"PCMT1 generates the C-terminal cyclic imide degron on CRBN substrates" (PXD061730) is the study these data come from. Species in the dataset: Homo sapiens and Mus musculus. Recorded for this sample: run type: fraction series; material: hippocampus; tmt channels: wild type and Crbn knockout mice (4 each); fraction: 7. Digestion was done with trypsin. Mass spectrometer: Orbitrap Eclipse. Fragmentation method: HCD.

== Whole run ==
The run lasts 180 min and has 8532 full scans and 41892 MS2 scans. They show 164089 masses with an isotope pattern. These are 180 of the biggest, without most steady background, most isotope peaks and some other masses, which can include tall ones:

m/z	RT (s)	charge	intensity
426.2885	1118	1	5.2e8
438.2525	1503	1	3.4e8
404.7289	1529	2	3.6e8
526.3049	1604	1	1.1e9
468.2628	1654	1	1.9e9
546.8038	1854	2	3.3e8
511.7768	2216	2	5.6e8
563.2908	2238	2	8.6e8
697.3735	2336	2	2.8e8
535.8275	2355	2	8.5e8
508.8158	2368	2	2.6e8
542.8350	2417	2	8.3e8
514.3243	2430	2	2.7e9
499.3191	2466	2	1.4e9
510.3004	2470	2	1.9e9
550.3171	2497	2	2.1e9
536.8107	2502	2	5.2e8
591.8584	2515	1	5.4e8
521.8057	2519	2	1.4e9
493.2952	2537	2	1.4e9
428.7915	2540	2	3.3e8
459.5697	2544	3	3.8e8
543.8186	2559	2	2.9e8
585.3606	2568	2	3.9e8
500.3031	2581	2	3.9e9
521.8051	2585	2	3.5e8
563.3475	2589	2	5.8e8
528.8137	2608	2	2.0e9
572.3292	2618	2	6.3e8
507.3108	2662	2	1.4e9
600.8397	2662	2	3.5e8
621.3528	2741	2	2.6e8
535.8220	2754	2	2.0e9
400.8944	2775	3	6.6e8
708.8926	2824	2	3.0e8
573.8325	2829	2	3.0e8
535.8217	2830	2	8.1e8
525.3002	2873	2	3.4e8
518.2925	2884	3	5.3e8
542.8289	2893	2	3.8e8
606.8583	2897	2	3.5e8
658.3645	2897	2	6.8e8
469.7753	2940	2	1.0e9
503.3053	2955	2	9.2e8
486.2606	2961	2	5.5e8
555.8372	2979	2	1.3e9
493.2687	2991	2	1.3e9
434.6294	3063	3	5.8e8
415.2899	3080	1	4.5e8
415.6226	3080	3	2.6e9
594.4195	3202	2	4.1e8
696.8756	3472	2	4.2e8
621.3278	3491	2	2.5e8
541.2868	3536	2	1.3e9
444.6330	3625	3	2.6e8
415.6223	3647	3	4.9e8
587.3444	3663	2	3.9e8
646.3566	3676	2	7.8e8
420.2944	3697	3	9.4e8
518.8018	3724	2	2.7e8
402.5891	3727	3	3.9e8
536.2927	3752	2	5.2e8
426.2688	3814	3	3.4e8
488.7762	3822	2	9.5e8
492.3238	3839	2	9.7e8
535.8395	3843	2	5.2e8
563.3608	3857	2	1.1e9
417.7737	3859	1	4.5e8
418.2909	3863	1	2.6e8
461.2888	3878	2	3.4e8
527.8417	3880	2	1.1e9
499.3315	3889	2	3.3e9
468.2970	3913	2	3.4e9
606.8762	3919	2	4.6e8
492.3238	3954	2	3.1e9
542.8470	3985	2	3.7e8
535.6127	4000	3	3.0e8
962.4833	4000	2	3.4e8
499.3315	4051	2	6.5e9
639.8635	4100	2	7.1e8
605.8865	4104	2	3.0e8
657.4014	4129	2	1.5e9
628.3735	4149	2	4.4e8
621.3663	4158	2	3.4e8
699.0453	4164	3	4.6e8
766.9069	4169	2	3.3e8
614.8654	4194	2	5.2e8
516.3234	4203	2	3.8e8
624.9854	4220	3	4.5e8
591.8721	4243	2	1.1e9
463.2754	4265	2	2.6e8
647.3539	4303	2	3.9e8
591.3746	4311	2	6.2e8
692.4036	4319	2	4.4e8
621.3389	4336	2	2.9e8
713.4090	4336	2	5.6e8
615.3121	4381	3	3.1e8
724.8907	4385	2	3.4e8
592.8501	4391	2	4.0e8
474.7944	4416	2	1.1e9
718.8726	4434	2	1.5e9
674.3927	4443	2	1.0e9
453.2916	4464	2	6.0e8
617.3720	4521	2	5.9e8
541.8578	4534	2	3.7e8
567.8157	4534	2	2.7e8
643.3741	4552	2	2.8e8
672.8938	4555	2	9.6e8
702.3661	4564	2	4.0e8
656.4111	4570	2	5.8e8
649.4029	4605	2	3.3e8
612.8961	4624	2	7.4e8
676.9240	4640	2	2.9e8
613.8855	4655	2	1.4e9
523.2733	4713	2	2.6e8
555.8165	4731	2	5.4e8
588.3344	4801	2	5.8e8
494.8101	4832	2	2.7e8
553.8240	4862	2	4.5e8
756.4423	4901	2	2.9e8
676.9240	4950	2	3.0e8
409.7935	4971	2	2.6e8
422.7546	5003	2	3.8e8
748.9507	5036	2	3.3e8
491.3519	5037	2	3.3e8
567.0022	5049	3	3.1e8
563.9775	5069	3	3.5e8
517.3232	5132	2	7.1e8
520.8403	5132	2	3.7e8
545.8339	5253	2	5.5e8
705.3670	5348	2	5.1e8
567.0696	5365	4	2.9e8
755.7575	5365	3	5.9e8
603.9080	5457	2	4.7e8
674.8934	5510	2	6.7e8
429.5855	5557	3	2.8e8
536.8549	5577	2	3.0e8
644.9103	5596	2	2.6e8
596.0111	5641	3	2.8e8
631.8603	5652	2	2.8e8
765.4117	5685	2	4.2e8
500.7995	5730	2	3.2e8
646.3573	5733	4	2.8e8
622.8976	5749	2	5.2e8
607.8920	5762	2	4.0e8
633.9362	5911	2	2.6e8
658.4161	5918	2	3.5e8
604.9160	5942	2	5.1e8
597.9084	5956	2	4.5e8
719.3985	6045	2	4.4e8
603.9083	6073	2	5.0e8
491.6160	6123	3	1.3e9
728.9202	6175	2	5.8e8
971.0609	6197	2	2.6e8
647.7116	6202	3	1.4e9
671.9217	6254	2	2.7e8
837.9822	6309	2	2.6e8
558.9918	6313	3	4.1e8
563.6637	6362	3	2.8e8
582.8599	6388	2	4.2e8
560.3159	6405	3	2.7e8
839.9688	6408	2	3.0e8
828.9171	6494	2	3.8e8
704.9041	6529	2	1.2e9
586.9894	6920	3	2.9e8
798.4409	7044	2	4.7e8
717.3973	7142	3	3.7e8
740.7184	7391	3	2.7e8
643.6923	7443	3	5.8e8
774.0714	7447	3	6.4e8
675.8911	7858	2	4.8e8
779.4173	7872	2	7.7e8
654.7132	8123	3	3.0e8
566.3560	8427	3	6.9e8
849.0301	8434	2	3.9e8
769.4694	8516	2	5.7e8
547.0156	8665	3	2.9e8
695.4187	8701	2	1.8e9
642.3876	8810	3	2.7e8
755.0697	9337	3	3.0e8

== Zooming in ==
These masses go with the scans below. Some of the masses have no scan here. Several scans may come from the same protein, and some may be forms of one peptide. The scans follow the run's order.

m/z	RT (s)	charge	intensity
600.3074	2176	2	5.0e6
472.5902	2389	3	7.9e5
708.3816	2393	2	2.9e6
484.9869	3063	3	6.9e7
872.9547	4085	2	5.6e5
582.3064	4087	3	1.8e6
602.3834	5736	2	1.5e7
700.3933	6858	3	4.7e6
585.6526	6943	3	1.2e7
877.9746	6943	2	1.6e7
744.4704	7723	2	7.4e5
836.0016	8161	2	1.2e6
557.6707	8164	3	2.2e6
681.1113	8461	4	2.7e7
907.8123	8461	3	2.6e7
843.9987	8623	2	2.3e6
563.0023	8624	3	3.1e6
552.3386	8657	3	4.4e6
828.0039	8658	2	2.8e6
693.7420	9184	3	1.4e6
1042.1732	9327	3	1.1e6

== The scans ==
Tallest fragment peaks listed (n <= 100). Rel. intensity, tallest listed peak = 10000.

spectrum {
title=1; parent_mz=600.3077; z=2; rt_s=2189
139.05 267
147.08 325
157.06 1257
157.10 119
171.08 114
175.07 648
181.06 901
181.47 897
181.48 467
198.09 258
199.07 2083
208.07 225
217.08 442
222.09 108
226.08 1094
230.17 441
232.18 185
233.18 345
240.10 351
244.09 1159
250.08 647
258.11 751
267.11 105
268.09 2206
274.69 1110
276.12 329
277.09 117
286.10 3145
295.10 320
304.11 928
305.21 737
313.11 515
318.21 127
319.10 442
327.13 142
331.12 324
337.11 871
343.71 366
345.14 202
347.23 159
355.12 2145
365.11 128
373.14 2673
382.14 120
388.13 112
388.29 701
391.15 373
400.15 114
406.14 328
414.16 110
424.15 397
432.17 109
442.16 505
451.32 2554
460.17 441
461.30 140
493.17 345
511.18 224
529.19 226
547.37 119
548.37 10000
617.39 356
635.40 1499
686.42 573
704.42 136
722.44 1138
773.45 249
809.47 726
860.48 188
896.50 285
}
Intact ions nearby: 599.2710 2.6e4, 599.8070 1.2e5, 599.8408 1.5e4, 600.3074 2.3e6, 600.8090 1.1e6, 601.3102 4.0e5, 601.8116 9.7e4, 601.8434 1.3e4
Annotated peaks: {"y1 +K[TMTpro]": 451.32, "y2 +P": 548.37, "y3 +S": 635.40, "y4 +S": 722.44, "y5 +S": 809.47, "y6 +S": 896.50, "b2 +[Acetyl]-SS": 217.08, "b3 +S": 304.11, "b4 +S": 391.15, "y3-H2O": 617.39, "y4-H2O": 704.42, "b2-H2O": 199.07, "b3-H2O": 286.10, "b4-H2O": 373.14, "b5-H2O": 460.17, "a3": 276.12, "internal SS-CO": 147.08, "internal SS-H2O": 157.06, "internal SS": 175.07, "tag ion": 305.21}
Matches:
#1 [Acetyl]-SSSSSSSPK[TMTpro]: 99%

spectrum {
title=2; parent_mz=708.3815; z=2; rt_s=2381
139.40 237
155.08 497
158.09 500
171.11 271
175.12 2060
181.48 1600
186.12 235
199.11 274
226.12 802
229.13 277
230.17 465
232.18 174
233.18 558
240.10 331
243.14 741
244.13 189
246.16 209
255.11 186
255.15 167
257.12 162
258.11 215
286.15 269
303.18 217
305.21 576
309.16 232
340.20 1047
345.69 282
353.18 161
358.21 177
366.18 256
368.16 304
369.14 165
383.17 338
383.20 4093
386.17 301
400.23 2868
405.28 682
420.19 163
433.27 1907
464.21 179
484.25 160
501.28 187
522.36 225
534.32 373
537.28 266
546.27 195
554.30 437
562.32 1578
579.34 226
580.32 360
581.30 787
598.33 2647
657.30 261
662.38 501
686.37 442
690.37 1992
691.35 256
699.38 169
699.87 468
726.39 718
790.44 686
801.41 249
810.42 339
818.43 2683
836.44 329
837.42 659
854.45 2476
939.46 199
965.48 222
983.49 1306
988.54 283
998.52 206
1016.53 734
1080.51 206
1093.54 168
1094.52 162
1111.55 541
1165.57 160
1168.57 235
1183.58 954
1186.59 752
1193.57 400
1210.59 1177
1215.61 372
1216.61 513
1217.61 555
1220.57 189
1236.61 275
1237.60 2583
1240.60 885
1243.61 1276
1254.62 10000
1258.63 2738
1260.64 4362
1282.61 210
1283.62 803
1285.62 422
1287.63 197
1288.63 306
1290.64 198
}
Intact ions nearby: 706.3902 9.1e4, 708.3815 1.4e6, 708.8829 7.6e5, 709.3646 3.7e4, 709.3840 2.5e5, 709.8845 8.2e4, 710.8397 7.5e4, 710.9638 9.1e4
Annotated peaks: {"y1 +R": 175.12, "y2 +A": 246.16, "y3 +G": 303.18, "y4 +P": 400.23, "y5 +T": 501.28, "y6 +P": 598.33, "y7 +Q": 726.39, "y8 +Q": 854.45, "y9 +E": 983.49, "b1 +[TMTpro]-Q": 433.27, "b2 +E": 562.32, "b3 +Q": 690.37, "b4 +Q": 818.43, "b6 +PT": 1016.53, "y1-NH3": 158.09, "y2-NH3": 229.13, "y3-NH3": 286.15, "y4-NH3": 383.20, "y5-NH3": 484.25, "y6-H2O": 580.32, "y6-NH3": 581.30, "y8-H2O": 836.44, "y8-NH3": 837.42, "y9-H2O": 965.48, "b4-NH3": 801.41, "b6-H2O": 998.52, "a1": 405.28, "a2": 534.32, "a3": 662.38, "a4": 790.44, "a6": 988.54, "p-H2O 2+": 699.38, "p-NH3 2+": 699.87, "internal PG": 155.08, "internal PT-CO": 171.11, "internal PT": 199.11, "internal QP": 226.12, "internal EQ-H2O": 240.10, "internal QQ": 257.12, "internal EQ": 258.11, "internal PTPG": 353.18, "internal EQQ-H2O": 368.16, "internal EQQ": 386.17, "tag ion": 305.21}
Matches:
#1 [TMTpro]-QEQQPTPGAR: 99%

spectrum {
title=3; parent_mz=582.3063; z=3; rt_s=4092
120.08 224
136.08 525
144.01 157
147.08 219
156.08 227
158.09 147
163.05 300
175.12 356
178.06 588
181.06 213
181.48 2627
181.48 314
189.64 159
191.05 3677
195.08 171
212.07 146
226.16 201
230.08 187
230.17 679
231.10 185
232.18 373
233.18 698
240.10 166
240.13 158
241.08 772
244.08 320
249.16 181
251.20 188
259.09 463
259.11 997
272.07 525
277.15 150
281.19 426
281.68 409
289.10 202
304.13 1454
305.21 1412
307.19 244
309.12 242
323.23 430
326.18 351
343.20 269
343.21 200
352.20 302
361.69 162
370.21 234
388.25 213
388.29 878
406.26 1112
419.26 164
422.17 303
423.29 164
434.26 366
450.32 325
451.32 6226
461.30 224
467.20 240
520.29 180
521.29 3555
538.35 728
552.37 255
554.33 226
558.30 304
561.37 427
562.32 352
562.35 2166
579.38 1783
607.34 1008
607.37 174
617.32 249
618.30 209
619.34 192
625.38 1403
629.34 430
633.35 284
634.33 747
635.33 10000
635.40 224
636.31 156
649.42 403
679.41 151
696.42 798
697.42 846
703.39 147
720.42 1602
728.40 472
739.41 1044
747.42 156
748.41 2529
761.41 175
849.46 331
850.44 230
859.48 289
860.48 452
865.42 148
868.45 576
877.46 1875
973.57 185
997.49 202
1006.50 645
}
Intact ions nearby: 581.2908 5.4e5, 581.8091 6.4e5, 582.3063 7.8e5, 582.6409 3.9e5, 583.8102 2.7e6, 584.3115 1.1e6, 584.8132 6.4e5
Annotated peaks: {"y1 +K[TMTpro]": 451.32, "y1 2+": 226.16, "y2 +Q": 579.38, "y3 +C[Carbamidomethyl]": 739.41, "y3 2+": 370.21, "y4 +E": 868.45, "y5 +E": 997.49, "b1 +[TMTpro]-T": 406.26, "b2 +D": 521.29, "b3 +N": 635.33, "b4 +I": 748.41, "b5 +E": 877.46, "b6 +E": 1006.50, "y2-H2O": 561.37, "y2-NH3": 562.35, "y2-NH3 2+": 281.68, "y3-NH3 2+": 361.69, "y4-H2O": 850.44, "b3-H2O": 617.32, "b3-NH3": 618.30, "a3": 607.34, "a4": 720.42, "a5": 849.46, "internal DN": 230.08, "internal EE-CO": 231.10, "internal EE-H2O": 241.08, "internal EE": 259.09, "internal C[Carbamidomethyl]Q": 289.10, "tag ion": 305.21}
Matches:
#1 [TMTpro]-TDNIEEC[Carbamidomethyl]QK[TMTpro]: 99%

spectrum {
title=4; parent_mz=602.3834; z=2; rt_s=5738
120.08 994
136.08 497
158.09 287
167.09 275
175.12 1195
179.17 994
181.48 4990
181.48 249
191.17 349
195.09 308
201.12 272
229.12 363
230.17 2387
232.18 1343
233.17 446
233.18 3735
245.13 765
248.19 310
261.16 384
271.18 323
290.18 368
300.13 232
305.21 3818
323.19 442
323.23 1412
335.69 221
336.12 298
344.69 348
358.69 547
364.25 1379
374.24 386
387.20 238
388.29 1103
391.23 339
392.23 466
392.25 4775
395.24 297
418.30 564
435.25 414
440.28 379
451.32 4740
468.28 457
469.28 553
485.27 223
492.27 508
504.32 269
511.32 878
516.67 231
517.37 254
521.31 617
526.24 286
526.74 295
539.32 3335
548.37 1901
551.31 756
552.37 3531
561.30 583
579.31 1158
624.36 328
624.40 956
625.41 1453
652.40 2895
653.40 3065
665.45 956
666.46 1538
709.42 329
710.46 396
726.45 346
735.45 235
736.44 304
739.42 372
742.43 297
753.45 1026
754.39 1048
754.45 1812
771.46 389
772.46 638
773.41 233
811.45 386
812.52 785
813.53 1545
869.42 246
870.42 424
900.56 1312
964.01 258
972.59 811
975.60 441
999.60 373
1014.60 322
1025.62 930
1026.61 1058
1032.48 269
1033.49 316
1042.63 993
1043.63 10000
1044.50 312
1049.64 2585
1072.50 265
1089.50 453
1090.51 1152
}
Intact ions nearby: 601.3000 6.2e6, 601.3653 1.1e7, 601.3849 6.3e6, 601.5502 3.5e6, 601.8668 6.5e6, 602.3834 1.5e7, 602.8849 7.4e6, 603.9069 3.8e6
Annotated peaks: -
Matches: unidentified

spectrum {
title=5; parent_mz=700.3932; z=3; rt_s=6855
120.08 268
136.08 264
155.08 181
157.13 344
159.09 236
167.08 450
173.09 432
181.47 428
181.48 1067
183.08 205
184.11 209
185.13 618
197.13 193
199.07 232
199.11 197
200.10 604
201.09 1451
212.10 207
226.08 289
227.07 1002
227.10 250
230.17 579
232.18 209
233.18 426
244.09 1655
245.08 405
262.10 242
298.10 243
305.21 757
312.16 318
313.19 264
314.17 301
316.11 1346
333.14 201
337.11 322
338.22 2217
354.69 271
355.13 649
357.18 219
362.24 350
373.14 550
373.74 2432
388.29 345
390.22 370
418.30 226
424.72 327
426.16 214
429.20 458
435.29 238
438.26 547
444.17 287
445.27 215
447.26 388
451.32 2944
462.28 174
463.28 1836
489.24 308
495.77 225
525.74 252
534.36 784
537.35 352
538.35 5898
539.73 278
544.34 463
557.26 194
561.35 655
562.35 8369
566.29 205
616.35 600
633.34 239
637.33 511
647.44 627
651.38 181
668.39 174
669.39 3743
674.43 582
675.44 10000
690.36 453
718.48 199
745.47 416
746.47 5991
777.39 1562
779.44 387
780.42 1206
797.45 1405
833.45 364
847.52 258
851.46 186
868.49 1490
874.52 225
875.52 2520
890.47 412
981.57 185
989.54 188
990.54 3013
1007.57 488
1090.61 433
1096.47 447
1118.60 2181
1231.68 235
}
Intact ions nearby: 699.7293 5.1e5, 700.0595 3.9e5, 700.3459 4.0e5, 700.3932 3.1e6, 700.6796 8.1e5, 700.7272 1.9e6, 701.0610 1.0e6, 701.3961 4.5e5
Annotated peaks: {"y1 +K[TMTpro]": 451.32, "y2 +S": 538.35, "y3 +M": 669.39, "y4 +Q": 797.45, "y5 +A": 868.49, "y6 +L": 981.57, "b1 +[TMTpro]-G": 362.24, "b2 +T": 463.28, "b3 +V": 562.35, "b4 +L": 675.44, "b5 +A": 746.47, "b6 +E": 875.52, "b7 +D": 990.54, "b8 +Q": 1118.60, "b9 +L": 1231.68, "y3-H2O": 651.38, "y4-H2O": 779.44, "y4-NH3": 780.42, "y4-H2O 2+": 390.22, "y5-NH3": 851.46, "b2-H2O": 445.27, "b3-H2O": 544.34, "a2": 435.29, "a3": 534.36, "a4": 647.44, "a5": 718.48, "a6": 847.52, "a8": 1090.61, "internal LA-CO": 157.13, "internal AE-CO": 173.09, "internal AE-H2O": 183.08, "internal LA": 185.13, "internal AQ": 200.10, "internal AE": 201.09, "internal ED-H2O": 227.07, "internal DQ": 244.09, "internal ED": 245.08, "internal AED-H2O": 298.10, "internal QLA": 313.19, "internal LAE": 314.17, "internal AED": 316.11, "internal EDQ-H2O": 355.13, "internal DQL": 357.18, "internal EDQ": 373.14, "internal LAED": 429.20, "internal AEDQ": 444.17, "tag ion": 305.21}
Matches:
#1 [TMTpro]-GTVLAEDQLAQMSK[TMTpro]: 99%

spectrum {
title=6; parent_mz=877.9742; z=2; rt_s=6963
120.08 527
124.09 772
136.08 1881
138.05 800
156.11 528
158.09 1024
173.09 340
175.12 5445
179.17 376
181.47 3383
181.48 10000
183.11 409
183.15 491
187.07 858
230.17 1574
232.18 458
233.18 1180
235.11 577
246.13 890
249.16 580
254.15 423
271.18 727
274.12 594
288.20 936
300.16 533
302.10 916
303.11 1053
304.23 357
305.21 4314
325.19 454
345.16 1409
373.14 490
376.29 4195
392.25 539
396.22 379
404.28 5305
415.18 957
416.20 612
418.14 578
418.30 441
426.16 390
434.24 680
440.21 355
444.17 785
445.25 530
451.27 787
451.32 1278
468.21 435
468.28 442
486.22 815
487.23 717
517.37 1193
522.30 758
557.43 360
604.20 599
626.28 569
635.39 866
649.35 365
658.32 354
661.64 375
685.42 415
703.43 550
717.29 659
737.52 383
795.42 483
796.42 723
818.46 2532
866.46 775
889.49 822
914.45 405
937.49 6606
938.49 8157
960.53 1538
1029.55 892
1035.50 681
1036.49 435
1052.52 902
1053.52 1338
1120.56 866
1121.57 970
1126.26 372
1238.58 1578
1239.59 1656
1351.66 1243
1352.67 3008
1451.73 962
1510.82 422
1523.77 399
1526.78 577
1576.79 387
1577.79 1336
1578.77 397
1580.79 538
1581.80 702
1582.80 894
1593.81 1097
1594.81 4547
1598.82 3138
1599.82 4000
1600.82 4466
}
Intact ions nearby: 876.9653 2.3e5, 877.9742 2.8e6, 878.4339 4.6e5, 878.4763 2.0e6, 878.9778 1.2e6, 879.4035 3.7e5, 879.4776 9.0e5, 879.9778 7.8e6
Annotated peaks: {"y1 +R": 175.12, "y2 +I": 288.20, "y3 +Y": 451.27, "y4 +A": 522.30, "y5 +I": 635.39, "y6 +C[Carbamidomethyl]": 795.42, "y7 +A": 866.46, "y8 +A": 937.49, "y9 +D": 1052.52, "y11 +GE": 1238.58, "y12 +I": 1351.66, "b1 +[TMTpro]-V": 404.28, "b2 +I": 517.37, "b4 +GE": 703.43, "b5 +D": 818.46, "b6 +A": 889.49, "b7 +A": 960.53, "b8 +C[Carbamidomethyl]": 1120.56, "y1-NH3": 158.09, "y2-NH3": 271.18, "y3-NH3": 434.24, "y9-NH3": 1035.50, "b4-H2O": 685.42, "a1": 376.29, "internal IGE": 300.16, "internal GED": 302.10, "internal AAC[Carbamidomethyl]": 303.11, "internal AC[Carbamidomethyl]I": 345.16, "internal GEDA": 373.14, "internal IGED": 415.18, "internal AAC[Carbamidomethyl]I": 416.20, "internal DAAC[Carbamidomethyl]": 418.14, "imm(Y)": 136.08, "tag ion": 305.21, "b8 13C": 1121.57, "y11 13C": 1239.59}
Matches:
#1 [TMTpro]-VIGEDAAC[Carbamidomethyl]IAYIR: 99%

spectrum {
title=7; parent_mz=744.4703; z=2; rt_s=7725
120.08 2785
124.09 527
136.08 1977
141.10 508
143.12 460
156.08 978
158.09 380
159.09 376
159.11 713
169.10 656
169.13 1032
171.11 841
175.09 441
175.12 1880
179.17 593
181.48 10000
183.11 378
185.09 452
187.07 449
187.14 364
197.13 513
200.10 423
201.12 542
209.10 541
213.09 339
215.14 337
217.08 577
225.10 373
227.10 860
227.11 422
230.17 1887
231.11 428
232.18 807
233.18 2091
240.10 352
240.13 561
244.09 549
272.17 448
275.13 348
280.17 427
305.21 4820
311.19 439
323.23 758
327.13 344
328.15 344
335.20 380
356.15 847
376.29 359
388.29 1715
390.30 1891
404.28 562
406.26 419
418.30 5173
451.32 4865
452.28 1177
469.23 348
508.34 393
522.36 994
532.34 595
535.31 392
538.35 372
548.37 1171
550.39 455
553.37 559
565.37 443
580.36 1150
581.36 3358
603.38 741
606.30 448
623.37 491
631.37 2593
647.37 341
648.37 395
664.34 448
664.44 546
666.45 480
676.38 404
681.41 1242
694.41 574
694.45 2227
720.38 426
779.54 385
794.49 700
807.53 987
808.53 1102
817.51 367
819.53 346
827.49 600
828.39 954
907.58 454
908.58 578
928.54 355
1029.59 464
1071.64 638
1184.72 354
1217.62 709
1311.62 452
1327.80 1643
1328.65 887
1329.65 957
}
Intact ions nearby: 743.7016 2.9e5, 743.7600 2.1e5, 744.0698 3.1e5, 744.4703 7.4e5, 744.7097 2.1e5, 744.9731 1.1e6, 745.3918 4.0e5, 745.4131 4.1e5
Annotated peaks: {"y1 +K[TMTpro]": 451.32, "y2 +E": 580.36, "y3 +T": 681.41, "y4 +L": 794.49, "y5 +L": 907.58, "b1 +[TMTpro]-L": 418.30, "b2 +Y": 581.36, "b3 +L": 694.45, "b4 +L": 807.53, "b5 +T": 908.58, "a1": 390.30, "a2": 553.37, "a3": 666.45, "a4": 779.54, "imm(Y)": 136.08, "tag ion": 305.21}
Matches:
#1 [TMTpro]-LYLLTEK[TMTpro]: 99%

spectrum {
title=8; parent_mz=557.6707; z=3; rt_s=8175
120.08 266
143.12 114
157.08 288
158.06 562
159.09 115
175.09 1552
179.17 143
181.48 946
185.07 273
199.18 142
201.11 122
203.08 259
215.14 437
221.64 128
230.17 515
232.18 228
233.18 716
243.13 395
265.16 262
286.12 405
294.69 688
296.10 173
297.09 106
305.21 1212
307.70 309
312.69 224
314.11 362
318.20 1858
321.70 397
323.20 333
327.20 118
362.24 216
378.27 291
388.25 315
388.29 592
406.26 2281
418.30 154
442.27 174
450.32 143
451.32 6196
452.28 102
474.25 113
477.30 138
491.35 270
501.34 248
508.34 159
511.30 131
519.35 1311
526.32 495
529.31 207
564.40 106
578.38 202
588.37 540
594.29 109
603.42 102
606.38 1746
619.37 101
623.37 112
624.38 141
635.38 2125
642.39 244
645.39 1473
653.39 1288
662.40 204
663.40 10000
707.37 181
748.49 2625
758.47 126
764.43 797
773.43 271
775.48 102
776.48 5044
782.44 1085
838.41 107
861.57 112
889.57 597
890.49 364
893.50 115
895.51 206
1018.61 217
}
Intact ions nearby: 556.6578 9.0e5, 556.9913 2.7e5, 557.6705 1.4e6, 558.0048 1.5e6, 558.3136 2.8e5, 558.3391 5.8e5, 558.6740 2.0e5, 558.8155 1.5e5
Annotated peaks: {"y1 +K[TMTpro]": 451.32, "y2 +W[Oxidation]": 653.39, "y2 2+": 327.20, "y3 +E": 782.44, "y4 +L": 895.51, "b1 +[TMTpro]-T": 406.26, "b2 +L": 519.35, "b3 +S": 606.38, "b4 +G": 663.40, "b5 +L": 776.48, "b6 +L": 889.57, "b7 +E": 1018.61, "y2-H2O": 635.38, "y3-H2O": 764.43, "b2-H2O": 501.34, "b3-H2O": 588.37, "b4-H2O": 645.39, "b5-H2O": 758.47, "a1": 378.27, "a2": 491.35, "a3": 578.38, "a5": 748.49, "a6": 861.57, "internal LE-CO": 215.14, "internal LE": 243.13, "imm(W)": 159.09, "tag ion": 305.21}
Matches:
#1 [TMTpro]-TLSGLLEW[Oxidation]K[TMTpro]: 90%

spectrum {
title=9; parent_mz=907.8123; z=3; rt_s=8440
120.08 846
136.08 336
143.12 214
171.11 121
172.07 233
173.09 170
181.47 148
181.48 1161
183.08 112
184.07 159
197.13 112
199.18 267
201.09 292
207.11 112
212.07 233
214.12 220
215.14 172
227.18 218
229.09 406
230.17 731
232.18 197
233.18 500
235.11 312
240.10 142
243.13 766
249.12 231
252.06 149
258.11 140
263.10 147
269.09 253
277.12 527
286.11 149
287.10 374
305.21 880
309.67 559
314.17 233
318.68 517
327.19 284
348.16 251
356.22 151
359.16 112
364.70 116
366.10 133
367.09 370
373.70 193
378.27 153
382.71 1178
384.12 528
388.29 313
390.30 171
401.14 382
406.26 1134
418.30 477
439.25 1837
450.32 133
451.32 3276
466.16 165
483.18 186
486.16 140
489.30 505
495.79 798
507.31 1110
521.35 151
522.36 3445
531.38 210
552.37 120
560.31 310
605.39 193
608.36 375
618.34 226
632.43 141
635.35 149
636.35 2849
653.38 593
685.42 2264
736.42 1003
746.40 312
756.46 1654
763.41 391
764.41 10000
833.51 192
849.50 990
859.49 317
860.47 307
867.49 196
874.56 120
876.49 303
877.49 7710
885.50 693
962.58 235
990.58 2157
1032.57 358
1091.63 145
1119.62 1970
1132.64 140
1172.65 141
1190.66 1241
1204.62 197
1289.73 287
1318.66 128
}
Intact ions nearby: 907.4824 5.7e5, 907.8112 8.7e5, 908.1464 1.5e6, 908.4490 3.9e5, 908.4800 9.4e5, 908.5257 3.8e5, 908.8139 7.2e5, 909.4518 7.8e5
Annotated peaks: {"y1 +K[TMTpro]": 451.32, "y2 +A": 522.36, "y3 +Y": 685.42, "y4 +A": 756.46, "y5 +E": 885.50, "y6 +F": 1032.57, "y8 +GD": 1204.62, "y9 +N": 1318.66, "b1 +[TMTpro]-T": 406.26, "b2 +T": 507.31, "b3 +E": 636.35, "b4 +Q": 764.41, "b5 +L": 877.49, "b6 +I": 990.58, "b7 +E": 1119.62, "b8 +A": 1190.66, "b9 +V": 1289.73, "y5-H2O": 867.49, "b2-H2O": 489.30, "b3-H2O": 618.34, "b4-H2O": 746.40, "b5-H2O": 859.49, "b5-NH3": 860.47, "b8-H2O": 1172.65, "a1": 378.27, "a3": 608.36, "a4": 736.42, "a5": 849.50, "a6": 962.58, "a7": 1091.63, "internal AV-CO": 143.12, "internal AV": 171.11, "internal NG": 172.07, "internal EA-CO": 173.09, "internal EA-H2O": 183.08, "internal LI-CO": 199.18, "internal EA": 201.09, "internal AY-CO": 207.11, "internal VN": 214.12, "internal IE-CO": 215.14, "internal LI": 227.18, "internal NN": 229.09, "internal AY": 235.11, "internal EQ-H2O": 240.10, "internal IE": 243.13, "internal FE-CO": 249.12, "internal EQ": 258.11, "internal DF": 263.10, "internal FE": 277.12, "internal NNG": 286.11, "internal NGD": 287.10, "internal IEA": 314.17, "internal FEA": 348.16, "internal LIE": 356.22, "internal TEQ": 359.16, "internal NNGD": 401.14, "imm(F)": 120.08, "imm(Y)": 136.08, "tag ion": 305.21}
Matches:
#1 [TMTpro]-TTEQLIEAVNNGDFEAYAK[TMTpro]: 99%

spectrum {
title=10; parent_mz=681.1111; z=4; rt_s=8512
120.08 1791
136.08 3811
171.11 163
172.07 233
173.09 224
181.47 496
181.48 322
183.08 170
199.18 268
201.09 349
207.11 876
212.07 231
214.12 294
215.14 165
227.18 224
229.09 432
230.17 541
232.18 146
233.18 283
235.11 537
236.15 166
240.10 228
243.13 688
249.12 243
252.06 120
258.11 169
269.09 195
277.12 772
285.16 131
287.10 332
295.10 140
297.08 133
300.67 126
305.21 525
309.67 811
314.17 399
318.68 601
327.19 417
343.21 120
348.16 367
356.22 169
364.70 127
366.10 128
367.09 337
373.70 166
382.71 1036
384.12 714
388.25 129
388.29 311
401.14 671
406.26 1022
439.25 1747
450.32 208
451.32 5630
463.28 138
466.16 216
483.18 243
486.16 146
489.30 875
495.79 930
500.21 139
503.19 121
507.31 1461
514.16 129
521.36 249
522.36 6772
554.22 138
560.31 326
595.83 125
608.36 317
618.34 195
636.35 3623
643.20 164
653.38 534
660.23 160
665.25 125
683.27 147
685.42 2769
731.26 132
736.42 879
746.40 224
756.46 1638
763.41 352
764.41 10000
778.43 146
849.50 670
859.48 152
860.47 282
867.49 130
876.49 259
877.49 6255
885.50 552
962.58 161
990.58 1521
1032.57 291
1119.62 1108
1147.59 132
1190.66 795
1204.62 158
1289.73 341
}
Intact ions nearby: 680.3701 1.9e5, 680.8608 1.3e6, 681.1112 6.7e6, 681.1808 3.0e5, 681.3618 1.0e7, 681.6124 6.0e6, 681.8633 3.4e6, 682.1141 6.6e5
The same neutral mass as scan 9, in a different charge state. Recurring here: that scan's b9, y1, y2, y3, y4, y5, y6 and y8.
Annotated peaks: {"y1 +K[TMTpro]": 451.32, "y2 +A": 522.36, "y3 +Y": 685.42, "y3 2+": 343.21, "y4 +A": 756.46, "y5 +E": 885.50, "y6 +F": 1032.57, "y7 +D": 1147.59, "y8 +G": 1204.62, "b1 +[TMTpro]-T": 406.26, "b2 +T": 507.31, "b3 +E": 636.35, "b4 +Q": 764.41, "b5 +L": 877.49, "b6 +I": 990.58, "b7 +E": 1119.62, "b8 +A": 1190.66, "b9 +V": 1289.73, "y5-H2O": 867.49, "b2-H2O": 489.30, "b3-H2O": 618.34, "b4-H2O": 746.40, "b5-H2O": 859.48, "b5-NH3": 860.47, "a3": 608.36, "a4": 736.42, "a5": 849.50, "a6": 962.58, "internal AV": 171.11, "internal NG": 172.07, "internal EA-CO": 173.09, "internal EA-H2O": 183.08, "internal LI-CO": 199.18, "internal EA": 201.09, "internal AY-CO": 207.11, "internal VN": 214.12, "internal IE-CO": 215.14, "internal LI": 227.18, "internal NN": 229.09, "internal AY": 235.11, "internal EQ-H2O": 240.10, "internal IE": 243.13, "internal FE-CO": 249.12, "internal EQ": 258.11, "internal FE": 277.12, "internal AVN": 285.16, "internal NGD": 287.10, "internal IEA": 314.17, "internal FEA": 348.16, "internal LIE": 356.22, "internal NNGD": 401.14, "imm(F)": 120.08, "imm(Y)": 136.08, "tag ion": 305.21}
Matches:
#1 [TMTpro]-TTEQLIEAVNNGDFEAYAK[TMTpro]: 99%

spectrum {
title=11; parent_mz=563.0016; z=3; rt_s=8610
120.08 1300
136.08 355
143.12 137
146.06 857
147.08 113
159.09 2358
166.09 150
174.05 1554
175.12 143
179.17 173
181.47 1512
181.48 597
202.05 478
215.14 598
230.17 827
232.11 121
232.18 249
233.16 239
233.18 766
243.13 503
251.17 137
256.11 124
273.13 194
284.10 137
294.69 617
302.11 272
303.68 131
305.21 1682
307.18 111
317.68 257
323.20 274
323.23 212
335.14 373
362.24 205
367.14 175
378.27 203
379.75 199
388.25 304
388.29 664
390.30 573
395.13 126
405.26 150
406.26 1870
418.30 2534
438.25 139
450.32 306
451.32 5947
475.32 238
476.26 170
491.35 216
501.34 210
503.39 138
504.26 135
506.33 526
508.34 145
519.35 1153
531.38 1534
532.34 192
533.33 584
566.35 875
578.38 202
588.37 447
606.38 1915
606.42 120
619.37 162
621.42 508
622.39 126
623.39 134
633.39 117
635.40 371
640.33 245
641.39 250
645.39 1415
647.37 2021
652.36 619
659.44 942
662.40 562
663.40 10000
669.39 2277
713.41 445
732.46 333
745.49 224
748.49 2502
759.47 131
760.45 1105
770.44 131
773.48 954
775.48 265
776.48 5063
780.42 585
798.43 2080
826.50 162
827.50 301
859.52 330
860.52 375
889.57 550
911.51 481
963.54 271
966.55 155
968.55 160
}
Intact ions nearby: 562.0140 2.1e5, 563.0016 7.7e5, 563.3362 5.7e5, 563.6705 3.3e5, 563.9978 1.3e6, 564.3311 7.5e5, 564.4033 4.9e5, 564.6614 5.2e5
Compared with scan 8, this peptide measures about 15.99 Da heavier. The peaks in common include that scan's b1, b2, b3, b4, b5, b6 and y1. Shifted by that mass: scan 8's y2 to 669.39, y3 to 798.43, y4 to 911.51.
Annotated peaks: {"y1 +K[TMTpro]": 451.32, "y2 +W[Dioxidation]": 669.39, "y3 +E": 798.43, "y4 +L": 911.51, "b1 +[TMTpro]-T": 406.26, "b2 +L": 519.35, "b3 +S": 606.38, "b4 +G": 663.40, "b5 +L": 776.48, "b6 +L": 889.57, "y2-NH3": 652.36, "y3-H2O": 780.42, "b2-H2O": 501.34, "b3-H2O": 588.37, "b4-H2O": 645.39, "a1": 378.27, "a2": 491.35, "a3": 578.38, "a4": 635.40, "a5": 748.49, "internal LE-CO": 215.14, "internal LE": 243.13, "imm(W)": 159.09, "tag ion": 305.21}
Matches:
#1 [TMTpro]-TLSGLLEW[Dioxidation]K[TMTpro]: 90%

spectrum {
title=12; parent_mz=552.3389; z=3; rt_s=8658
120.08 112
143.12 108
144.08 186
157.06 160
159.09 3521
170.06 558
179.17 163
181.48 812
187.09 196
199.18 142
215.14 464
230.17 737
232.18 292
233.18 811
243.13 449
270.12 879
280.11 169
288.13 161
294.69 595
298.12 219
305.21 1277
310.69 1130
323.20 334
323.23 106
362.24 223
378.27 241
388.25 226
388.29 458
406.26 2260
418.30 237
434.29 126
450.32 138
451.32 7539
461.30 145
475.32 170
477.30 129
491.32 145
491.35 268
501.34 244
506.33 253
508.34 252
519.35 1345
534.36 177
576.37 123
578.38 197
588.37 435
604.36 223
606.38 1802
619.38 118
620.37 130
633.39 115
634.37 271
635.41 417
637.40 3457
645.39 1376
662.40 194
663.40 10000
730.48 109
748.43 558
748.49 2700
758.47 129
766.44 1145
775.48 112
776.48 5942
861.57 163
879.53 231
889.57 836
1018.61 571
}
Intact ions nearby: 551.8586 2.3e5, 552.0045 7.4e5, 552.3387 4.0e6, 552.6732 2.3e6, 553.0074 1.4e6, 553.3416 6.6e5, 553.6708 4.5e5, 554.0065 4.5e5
Against scan 8, the neutral mass is about 16.00 Da lighter. Recurring here: that scan's b1, b2, b3, b4, b5, b6, b7 and y1. Moved by the same mass: scan 8's y2 to 637.40, y3 to 766.44, y4 to 879.53.
Annotated peaks: {"y1 +K[TMTpro]": 451.32, "y2 +W": 637.40, "y3 +E": 766.44, "y4 +L": 879.53, "b1 +[TMTpro]-T": 406.26, "b2 +L": 519.35, "b3 +S": 606.38, "b4 +G": 663.40, "b5 +L": 776.48, "b6 +L": 889.57, "b7 +E": 1018.61, "y1-NH3": 434.29, "y2-NH3": 620.37, "y2-NH3 2+": 310.69, "y3-H2O": 748.43, "b2-H2O": 501.34, "b3-H2O": 588.37, "b4-H2O": 645.39, "b5-H2O": 758.47, "a1": 378.27, "a2": 491.35, "a3": 578.38, "a4": 635.41, "a5": 748.49, "a6": 861.57, "internal LE-CO": 215.14, "internal LE": 243.13, "imm(W)": 159.09, "tag ion": 305.21}
Matches:
#1 [TMTpro]-TLSGLLEWK[TMTpro]: 99%

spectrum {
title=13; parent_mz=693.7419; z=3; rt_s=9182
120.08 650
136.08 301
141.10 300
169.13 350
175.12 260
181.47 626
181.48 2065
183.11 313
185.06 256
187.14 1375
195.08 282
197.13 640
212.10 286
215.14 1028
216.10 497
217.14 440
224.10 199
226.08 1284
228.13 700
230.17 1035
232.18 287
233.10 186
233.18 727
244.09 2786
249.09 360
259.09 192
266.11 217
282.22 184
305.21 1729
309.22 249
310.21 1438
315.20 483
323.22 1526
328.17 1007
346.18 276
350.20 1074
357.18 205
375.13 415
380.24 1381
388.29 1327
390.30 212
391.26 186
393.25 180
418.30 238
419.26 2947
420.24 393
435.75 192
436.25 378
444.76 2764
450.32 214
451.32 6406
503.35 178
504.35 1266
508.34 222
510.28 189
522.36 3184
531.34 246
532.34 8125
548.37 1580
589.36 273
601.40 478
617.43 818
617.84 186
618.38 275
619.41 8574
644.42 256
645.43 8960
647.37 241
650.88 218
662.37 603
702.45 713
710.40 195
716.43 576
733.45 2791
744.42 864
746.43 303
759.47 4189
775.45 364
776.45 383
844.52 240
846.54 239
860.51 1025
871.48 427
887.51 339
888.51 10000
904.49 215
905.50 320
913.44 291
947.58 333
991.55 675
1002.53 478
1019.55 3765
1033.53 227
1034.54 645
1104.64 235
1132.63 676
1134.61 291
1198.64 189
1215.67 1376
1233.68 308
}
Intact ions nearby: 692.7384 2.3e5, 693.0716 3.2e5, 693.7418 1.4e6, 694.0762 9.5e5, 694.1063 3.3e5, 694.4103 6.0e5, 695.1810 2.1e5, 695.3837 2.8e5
Annotated peaks: {"y1 +K[TMTpro]": 451.32, "y2 +A": 522.36, "y3 +P": 619.41, "y3 2+": 310.21, "y4 +N": 733.45, "y5 +I": 846.54, "y6 +T": 947.58, "b1 +[TMTpro]-N": 419.26, "b2 +L": 532.34, "b3 +I": 645.43, "b4 +N": 759.47, "b5 +Q[Deamidated]": 888.51, "b6 +M": 1019.55, "b7 +L": 1132.63, "b8 +T": 1233.68, "y3-H2O": 601.40, "y4-NH3": 716.43, "b5-NH3": 871.48, "b6-NH3": 1002.53, "b8-H2O": 1215.67, "a1": 391.26, "a2": 504.35, "a3": 617.43, "a5": 860.51, "a6": 991.55, "a7": 1104.64, "internal LT-CO": 187.14, "internal LT-H2O": 197.13, "internal NP": 212.10, "internal LT": 215.14, "internal NQ[Deamidated]-CO": 216.10, "internal IN": 228.13, "internal NQ[Deamidated]": 244.09, "internal MLT-H2O": 328.17, "internal MLT": 346.18, "internal INQ[Deamidated]": 357.18, "internal NQ[Deamidated]M": 375.13, "tag ion": 305.21}
Matches:
#1 [TMTpro]-NLINQ[Deamidated]MLTINPAK[TMTpro]: 99%

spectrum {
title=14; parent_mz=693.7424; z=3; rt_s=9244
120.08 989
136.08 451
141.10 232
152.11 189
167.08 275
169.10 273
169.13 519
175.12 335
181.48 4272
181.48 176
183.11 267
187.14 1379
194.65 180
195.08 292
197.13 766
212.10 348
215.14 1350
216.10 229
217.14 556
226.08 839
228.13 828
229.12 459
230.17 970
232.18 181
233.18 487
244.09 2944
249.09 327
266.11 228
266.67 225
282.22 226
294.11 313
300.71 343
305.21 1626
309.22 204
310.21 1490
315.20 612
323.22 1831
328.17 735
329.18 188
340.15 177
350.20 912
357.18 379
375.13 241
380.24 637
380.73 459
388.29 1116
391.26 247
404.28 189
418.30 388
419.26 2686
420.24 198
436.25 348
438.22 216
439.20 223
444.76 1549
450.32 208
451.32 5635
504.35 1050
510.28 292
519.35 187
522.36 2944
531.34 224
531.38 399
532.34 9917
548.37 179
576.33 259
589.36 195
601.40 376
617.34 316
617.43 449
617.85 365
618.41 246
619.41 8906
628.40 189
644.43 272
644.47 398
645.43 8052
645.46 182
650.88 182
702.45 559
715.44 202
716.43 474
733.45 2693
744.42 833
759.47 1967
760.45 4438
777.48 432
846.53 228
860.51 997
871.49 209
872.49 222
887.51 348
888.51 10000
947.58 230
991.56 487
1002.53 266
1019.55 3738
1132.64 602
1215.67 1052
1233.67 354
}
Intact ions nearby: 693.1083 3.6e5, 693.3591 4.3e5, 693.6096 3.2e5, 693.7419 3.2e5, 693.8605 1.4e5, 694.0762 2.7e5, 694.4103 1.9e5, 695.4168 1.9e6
Same precursor as scan 13. A modification may sit on another residue here, which would move the fragments between the two sites. Recurring here: that scan's b8, y1, y2, y3, y3 2+, y4, y5 and y6.
Annotated peaks: {"y1 +K[TMTpro]": 451.32, "y2 +A": 522.36, "y3 +P": 619.41, "y3 2+": 310.21, "y4 +N": 733.45, "y5 +I": 846.53, "y6 +T": 947.58, "b1 +[TMTpro]-N": 419.26, "b2 +L": 532.34, "b3 +I": 645.43, "b4 +N[Deamidated]": 760.45, "b5 +Q": 888.51, "b6 +M": 1019.55, "b7 +L": 1132.64, "b8 +T": 1233.67, "y3-H2O": 601.40, "y4-H2O": 715.44, "y4-NH3": 716.43, "b3-NH3": 628.40, "b5-NH3": 871.49, "b6-NH3": 1002.53, "b8-H2O": 1215.67, "a1": 391.26, "a2": 504.35, "a3": 617.43, "a5": 860.51, "a6": 991.56, "internal PA-CO": 141.10, "internal PA": 169.10, "internal LT-CO": 187.14, "internal LT-H2O": 197.13, "internal NP": 212.10, "internal LT": 215.14, "internal N[Deamidated]Q-CO": 216.10, "internal IN": 228.13, "internal IN[Deamidated]": 229.12, "internal N[Deamidated]Q": 244.09, "internal TIN": 329.18, "internal IN[Deamidated]Q": 357.18, "internal N[Deamidated]QM": 375.13, "tag ion": 305.21, "b5-NH3 13C": 872.49}
Matches:
#1 [TMTpro]-NLIN[Deamidated]QMLTINPAK[TMTpro]: 80%
#2 [TMTpro]-NLINQ[Deamidated]MLTINPAK[TMTpro]: 20%
Positional isomers that this scan does not fully resolve.

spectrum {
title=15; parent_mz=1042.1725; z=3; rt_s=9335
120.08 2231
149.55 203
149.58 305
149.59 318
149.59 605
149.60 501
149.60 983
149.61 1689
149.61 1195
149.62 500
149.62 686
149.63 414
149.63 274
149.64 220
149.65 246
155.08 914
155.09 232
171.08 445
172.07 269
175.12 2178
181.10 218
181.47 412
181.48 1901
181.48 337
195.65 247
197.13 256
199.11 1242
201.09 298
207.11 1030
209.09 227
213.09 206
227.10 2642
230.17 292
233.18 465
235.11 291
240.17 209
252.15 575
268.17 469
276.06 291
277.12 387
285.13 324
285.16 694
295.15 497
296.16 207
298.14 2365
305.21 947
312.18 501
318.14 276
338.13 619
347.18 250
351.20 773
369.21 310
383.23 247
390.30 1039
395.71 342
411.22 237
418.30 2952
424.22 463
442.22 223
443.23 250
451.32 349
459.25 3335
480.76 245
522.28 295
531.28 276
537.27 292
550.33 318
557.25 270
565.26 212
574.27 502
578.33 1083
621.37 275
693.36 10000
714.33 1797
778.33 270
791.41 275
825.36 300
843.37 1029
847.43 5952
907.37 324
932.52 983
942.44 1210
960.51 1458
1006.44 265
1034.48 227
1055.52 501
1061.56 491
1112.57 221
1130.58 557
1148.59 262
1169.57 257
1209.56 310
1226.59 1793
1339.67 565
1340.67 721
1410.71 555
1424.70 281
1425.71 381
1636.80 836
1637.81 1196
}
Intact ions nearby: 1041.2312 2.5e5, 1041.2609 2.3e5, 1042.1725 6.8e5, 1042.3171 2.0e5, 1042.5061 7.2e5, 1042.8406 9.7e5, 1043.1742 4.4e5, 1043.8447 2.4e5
Annotated peaks: {"y1 +R": 175.12, "y2 +H": 312.18, "y3 +F": 459.25, "y4 +D": 574.27, "y6 +GM[Oxidation]": 778.33, "y7 +E": 907.37, "y8 +V": 1006.44, "b1 +[TMTpro]-I": 418.30, "b2 +C[Carbamidomethyl]": 578.33, "b3 +D": 693.36, "b5 +PG": 847.43, "b6 +L": 960.51, "b7 +T": 1061.56, "b8 +S": 1148.59, "b10 +FE": 1424.70, "y2-NH3": 295.15, "y3-NH3": 442.22, "y4-NH3": 557.25, "y6-CH4SO": 714.33, "y7-CH4SO": 843.37, "y8-CH4SO": 942.44, "y9-CH4SO": 1055.52, "y10-CH4SO": 1169.57, "y11-CH4SO": 1226.59, "y12-CH4SO": 1339.67, "y13-CH4SO": 1410.71, "y15-CH4SO": 1636.80, "b8-H2O": 1130.58, "a1": 390.30, "a2": 550.33, "a6": 932.52, "internal PG": 155.08, "internal GN": 172.07, "internal EP-CO": 199.11, "internal EA": 201.09, "internal SF-CO": 207.11, "internal EP-H2O": 209.09, "internal DP": 213.09, "internal EP": 227.10, "internal SF": 235.11, "internal PGL": 268.17, "internal C[Carbamidomethyl]D": 276.06, "internal FE": 277.12, "internal FH": 285.13, "internal LGN": 285.16, "internal PEA": 298.14, "internal PGLT": 369.21, "internal PEAL": 411.22, "imm(F)": 120.08, "tag ion": 305.21, "y12-CH4SO 13C": 1340.67, "b10 13C": 1425.71, "y15-CH4SO 13C": 1637.81}
Matches:
#1 [TMTpro]-IC[Carbamidomethyl]DPGLTSFEPEALGNLVEGM[Oxidation]DFHR: 99%

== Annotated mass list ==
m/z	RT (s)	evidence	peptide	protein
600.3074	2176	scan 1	[Acetyl]-SSSSSSSPK[TMTpro]	Hnrnpll
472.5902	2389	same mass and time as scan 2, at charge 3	[TMTpro]-QEQQPTPGAR	Dpp10
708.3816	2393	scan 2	[TMTpro]-QEQQPTPGAR	Dpp10
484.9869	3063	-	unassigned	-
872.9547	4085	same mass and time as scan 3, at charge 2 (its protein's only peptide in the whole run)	[TMTpro]-TDNIEEC[Carbamidomethyl]QK[TMTpro]	Klkb1 (rests on one peptide)
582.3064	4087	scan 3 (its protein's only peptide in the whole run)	[TMTpro]-TDNIEEC[Carbamidomethyl]QK[TMTpro]	Klkb1 (rests on one peptide)
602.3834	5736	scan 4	unassigned	-
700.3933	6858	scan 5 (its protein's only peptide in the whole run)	[TMTpro]-GTVLAEDQLAQMSK[TMTpro]	Snf8 (rests on one peptide)
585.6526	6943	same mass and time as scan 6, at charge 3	[TMTpro]-VIGEDAAC[Carbamidomethyl]IAYIR	Camk2b (or a close relative)
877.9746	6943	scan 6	[TMTpro]-VIGEDAAC[Carbamidomethyl]IAYIR	Camk2b (or a close relative)
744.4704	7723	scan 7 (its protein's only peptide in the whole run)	[TMTpro]-LYLLTEK[TMTpro]	Tpmt (rests on one peptide)
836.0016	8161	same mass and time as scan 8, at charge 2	[TMTpro]-TLSGLLEW[Oxidation]K[TMTpro]	Hnrnpll
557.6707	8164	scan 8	[TMTpro]-TLSGLLEW[Oxidation]K[TMTpro]	Hnrnpll
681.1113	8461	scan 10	[TMTpro]-TTEQLIEAVNNGDFEAYAK[TMTpro]	Camk2b
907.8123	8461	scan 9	[TMTpro]-TTEQLIEAVNNGDFEAYAK[TMTpro]	Camk2b
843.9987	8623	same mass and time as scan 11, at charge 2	[TMTpro]-TLSGLLEW[Dioxidation]K[TMTpro]	Hnrnpll
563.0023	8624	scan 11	[TMTpro]-TLSGLLEW[Dioxidation]K[TMTpro]	Hnrnpll
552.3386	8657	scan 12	[TMTpro]-TLSGLLEWK[TMTpro]	Hnrnpll
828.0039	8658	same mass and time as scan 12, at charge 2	[TMTpro]-TLSGLLEWK[TMTpro]	Hnrnpll
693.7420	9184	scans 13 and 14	[TMTpro]-NLINQ[Deamidated]MLTINPAK[TMTpro]	Camk2b (or a close relative)
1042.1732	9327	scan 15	[TMTpro]-IC[Carbamidomethyl]DPGLTSFEPEALGNLVEGM[Oxidation]DFHR	Camk2b

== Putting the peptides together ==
- Scans 1, 8, 11 and 12: 2 peptides of Heterogeneous nuclear ribonucleoprotein L-like (Hnrnpll, Q921F4). These scans cover residues 2-10 and 545-553 of its 591 residues.
- Scans 6, 9, 10, 13, 14 and 15: 4 peptides of Calcium/calmodulin-dependent protein kinase type II subunit beta (Camk2b, P28652). These scans cover residues 247-259, 417-460 and 485-497 of its 542 residues. 2 of the peptides could also come from a close relative.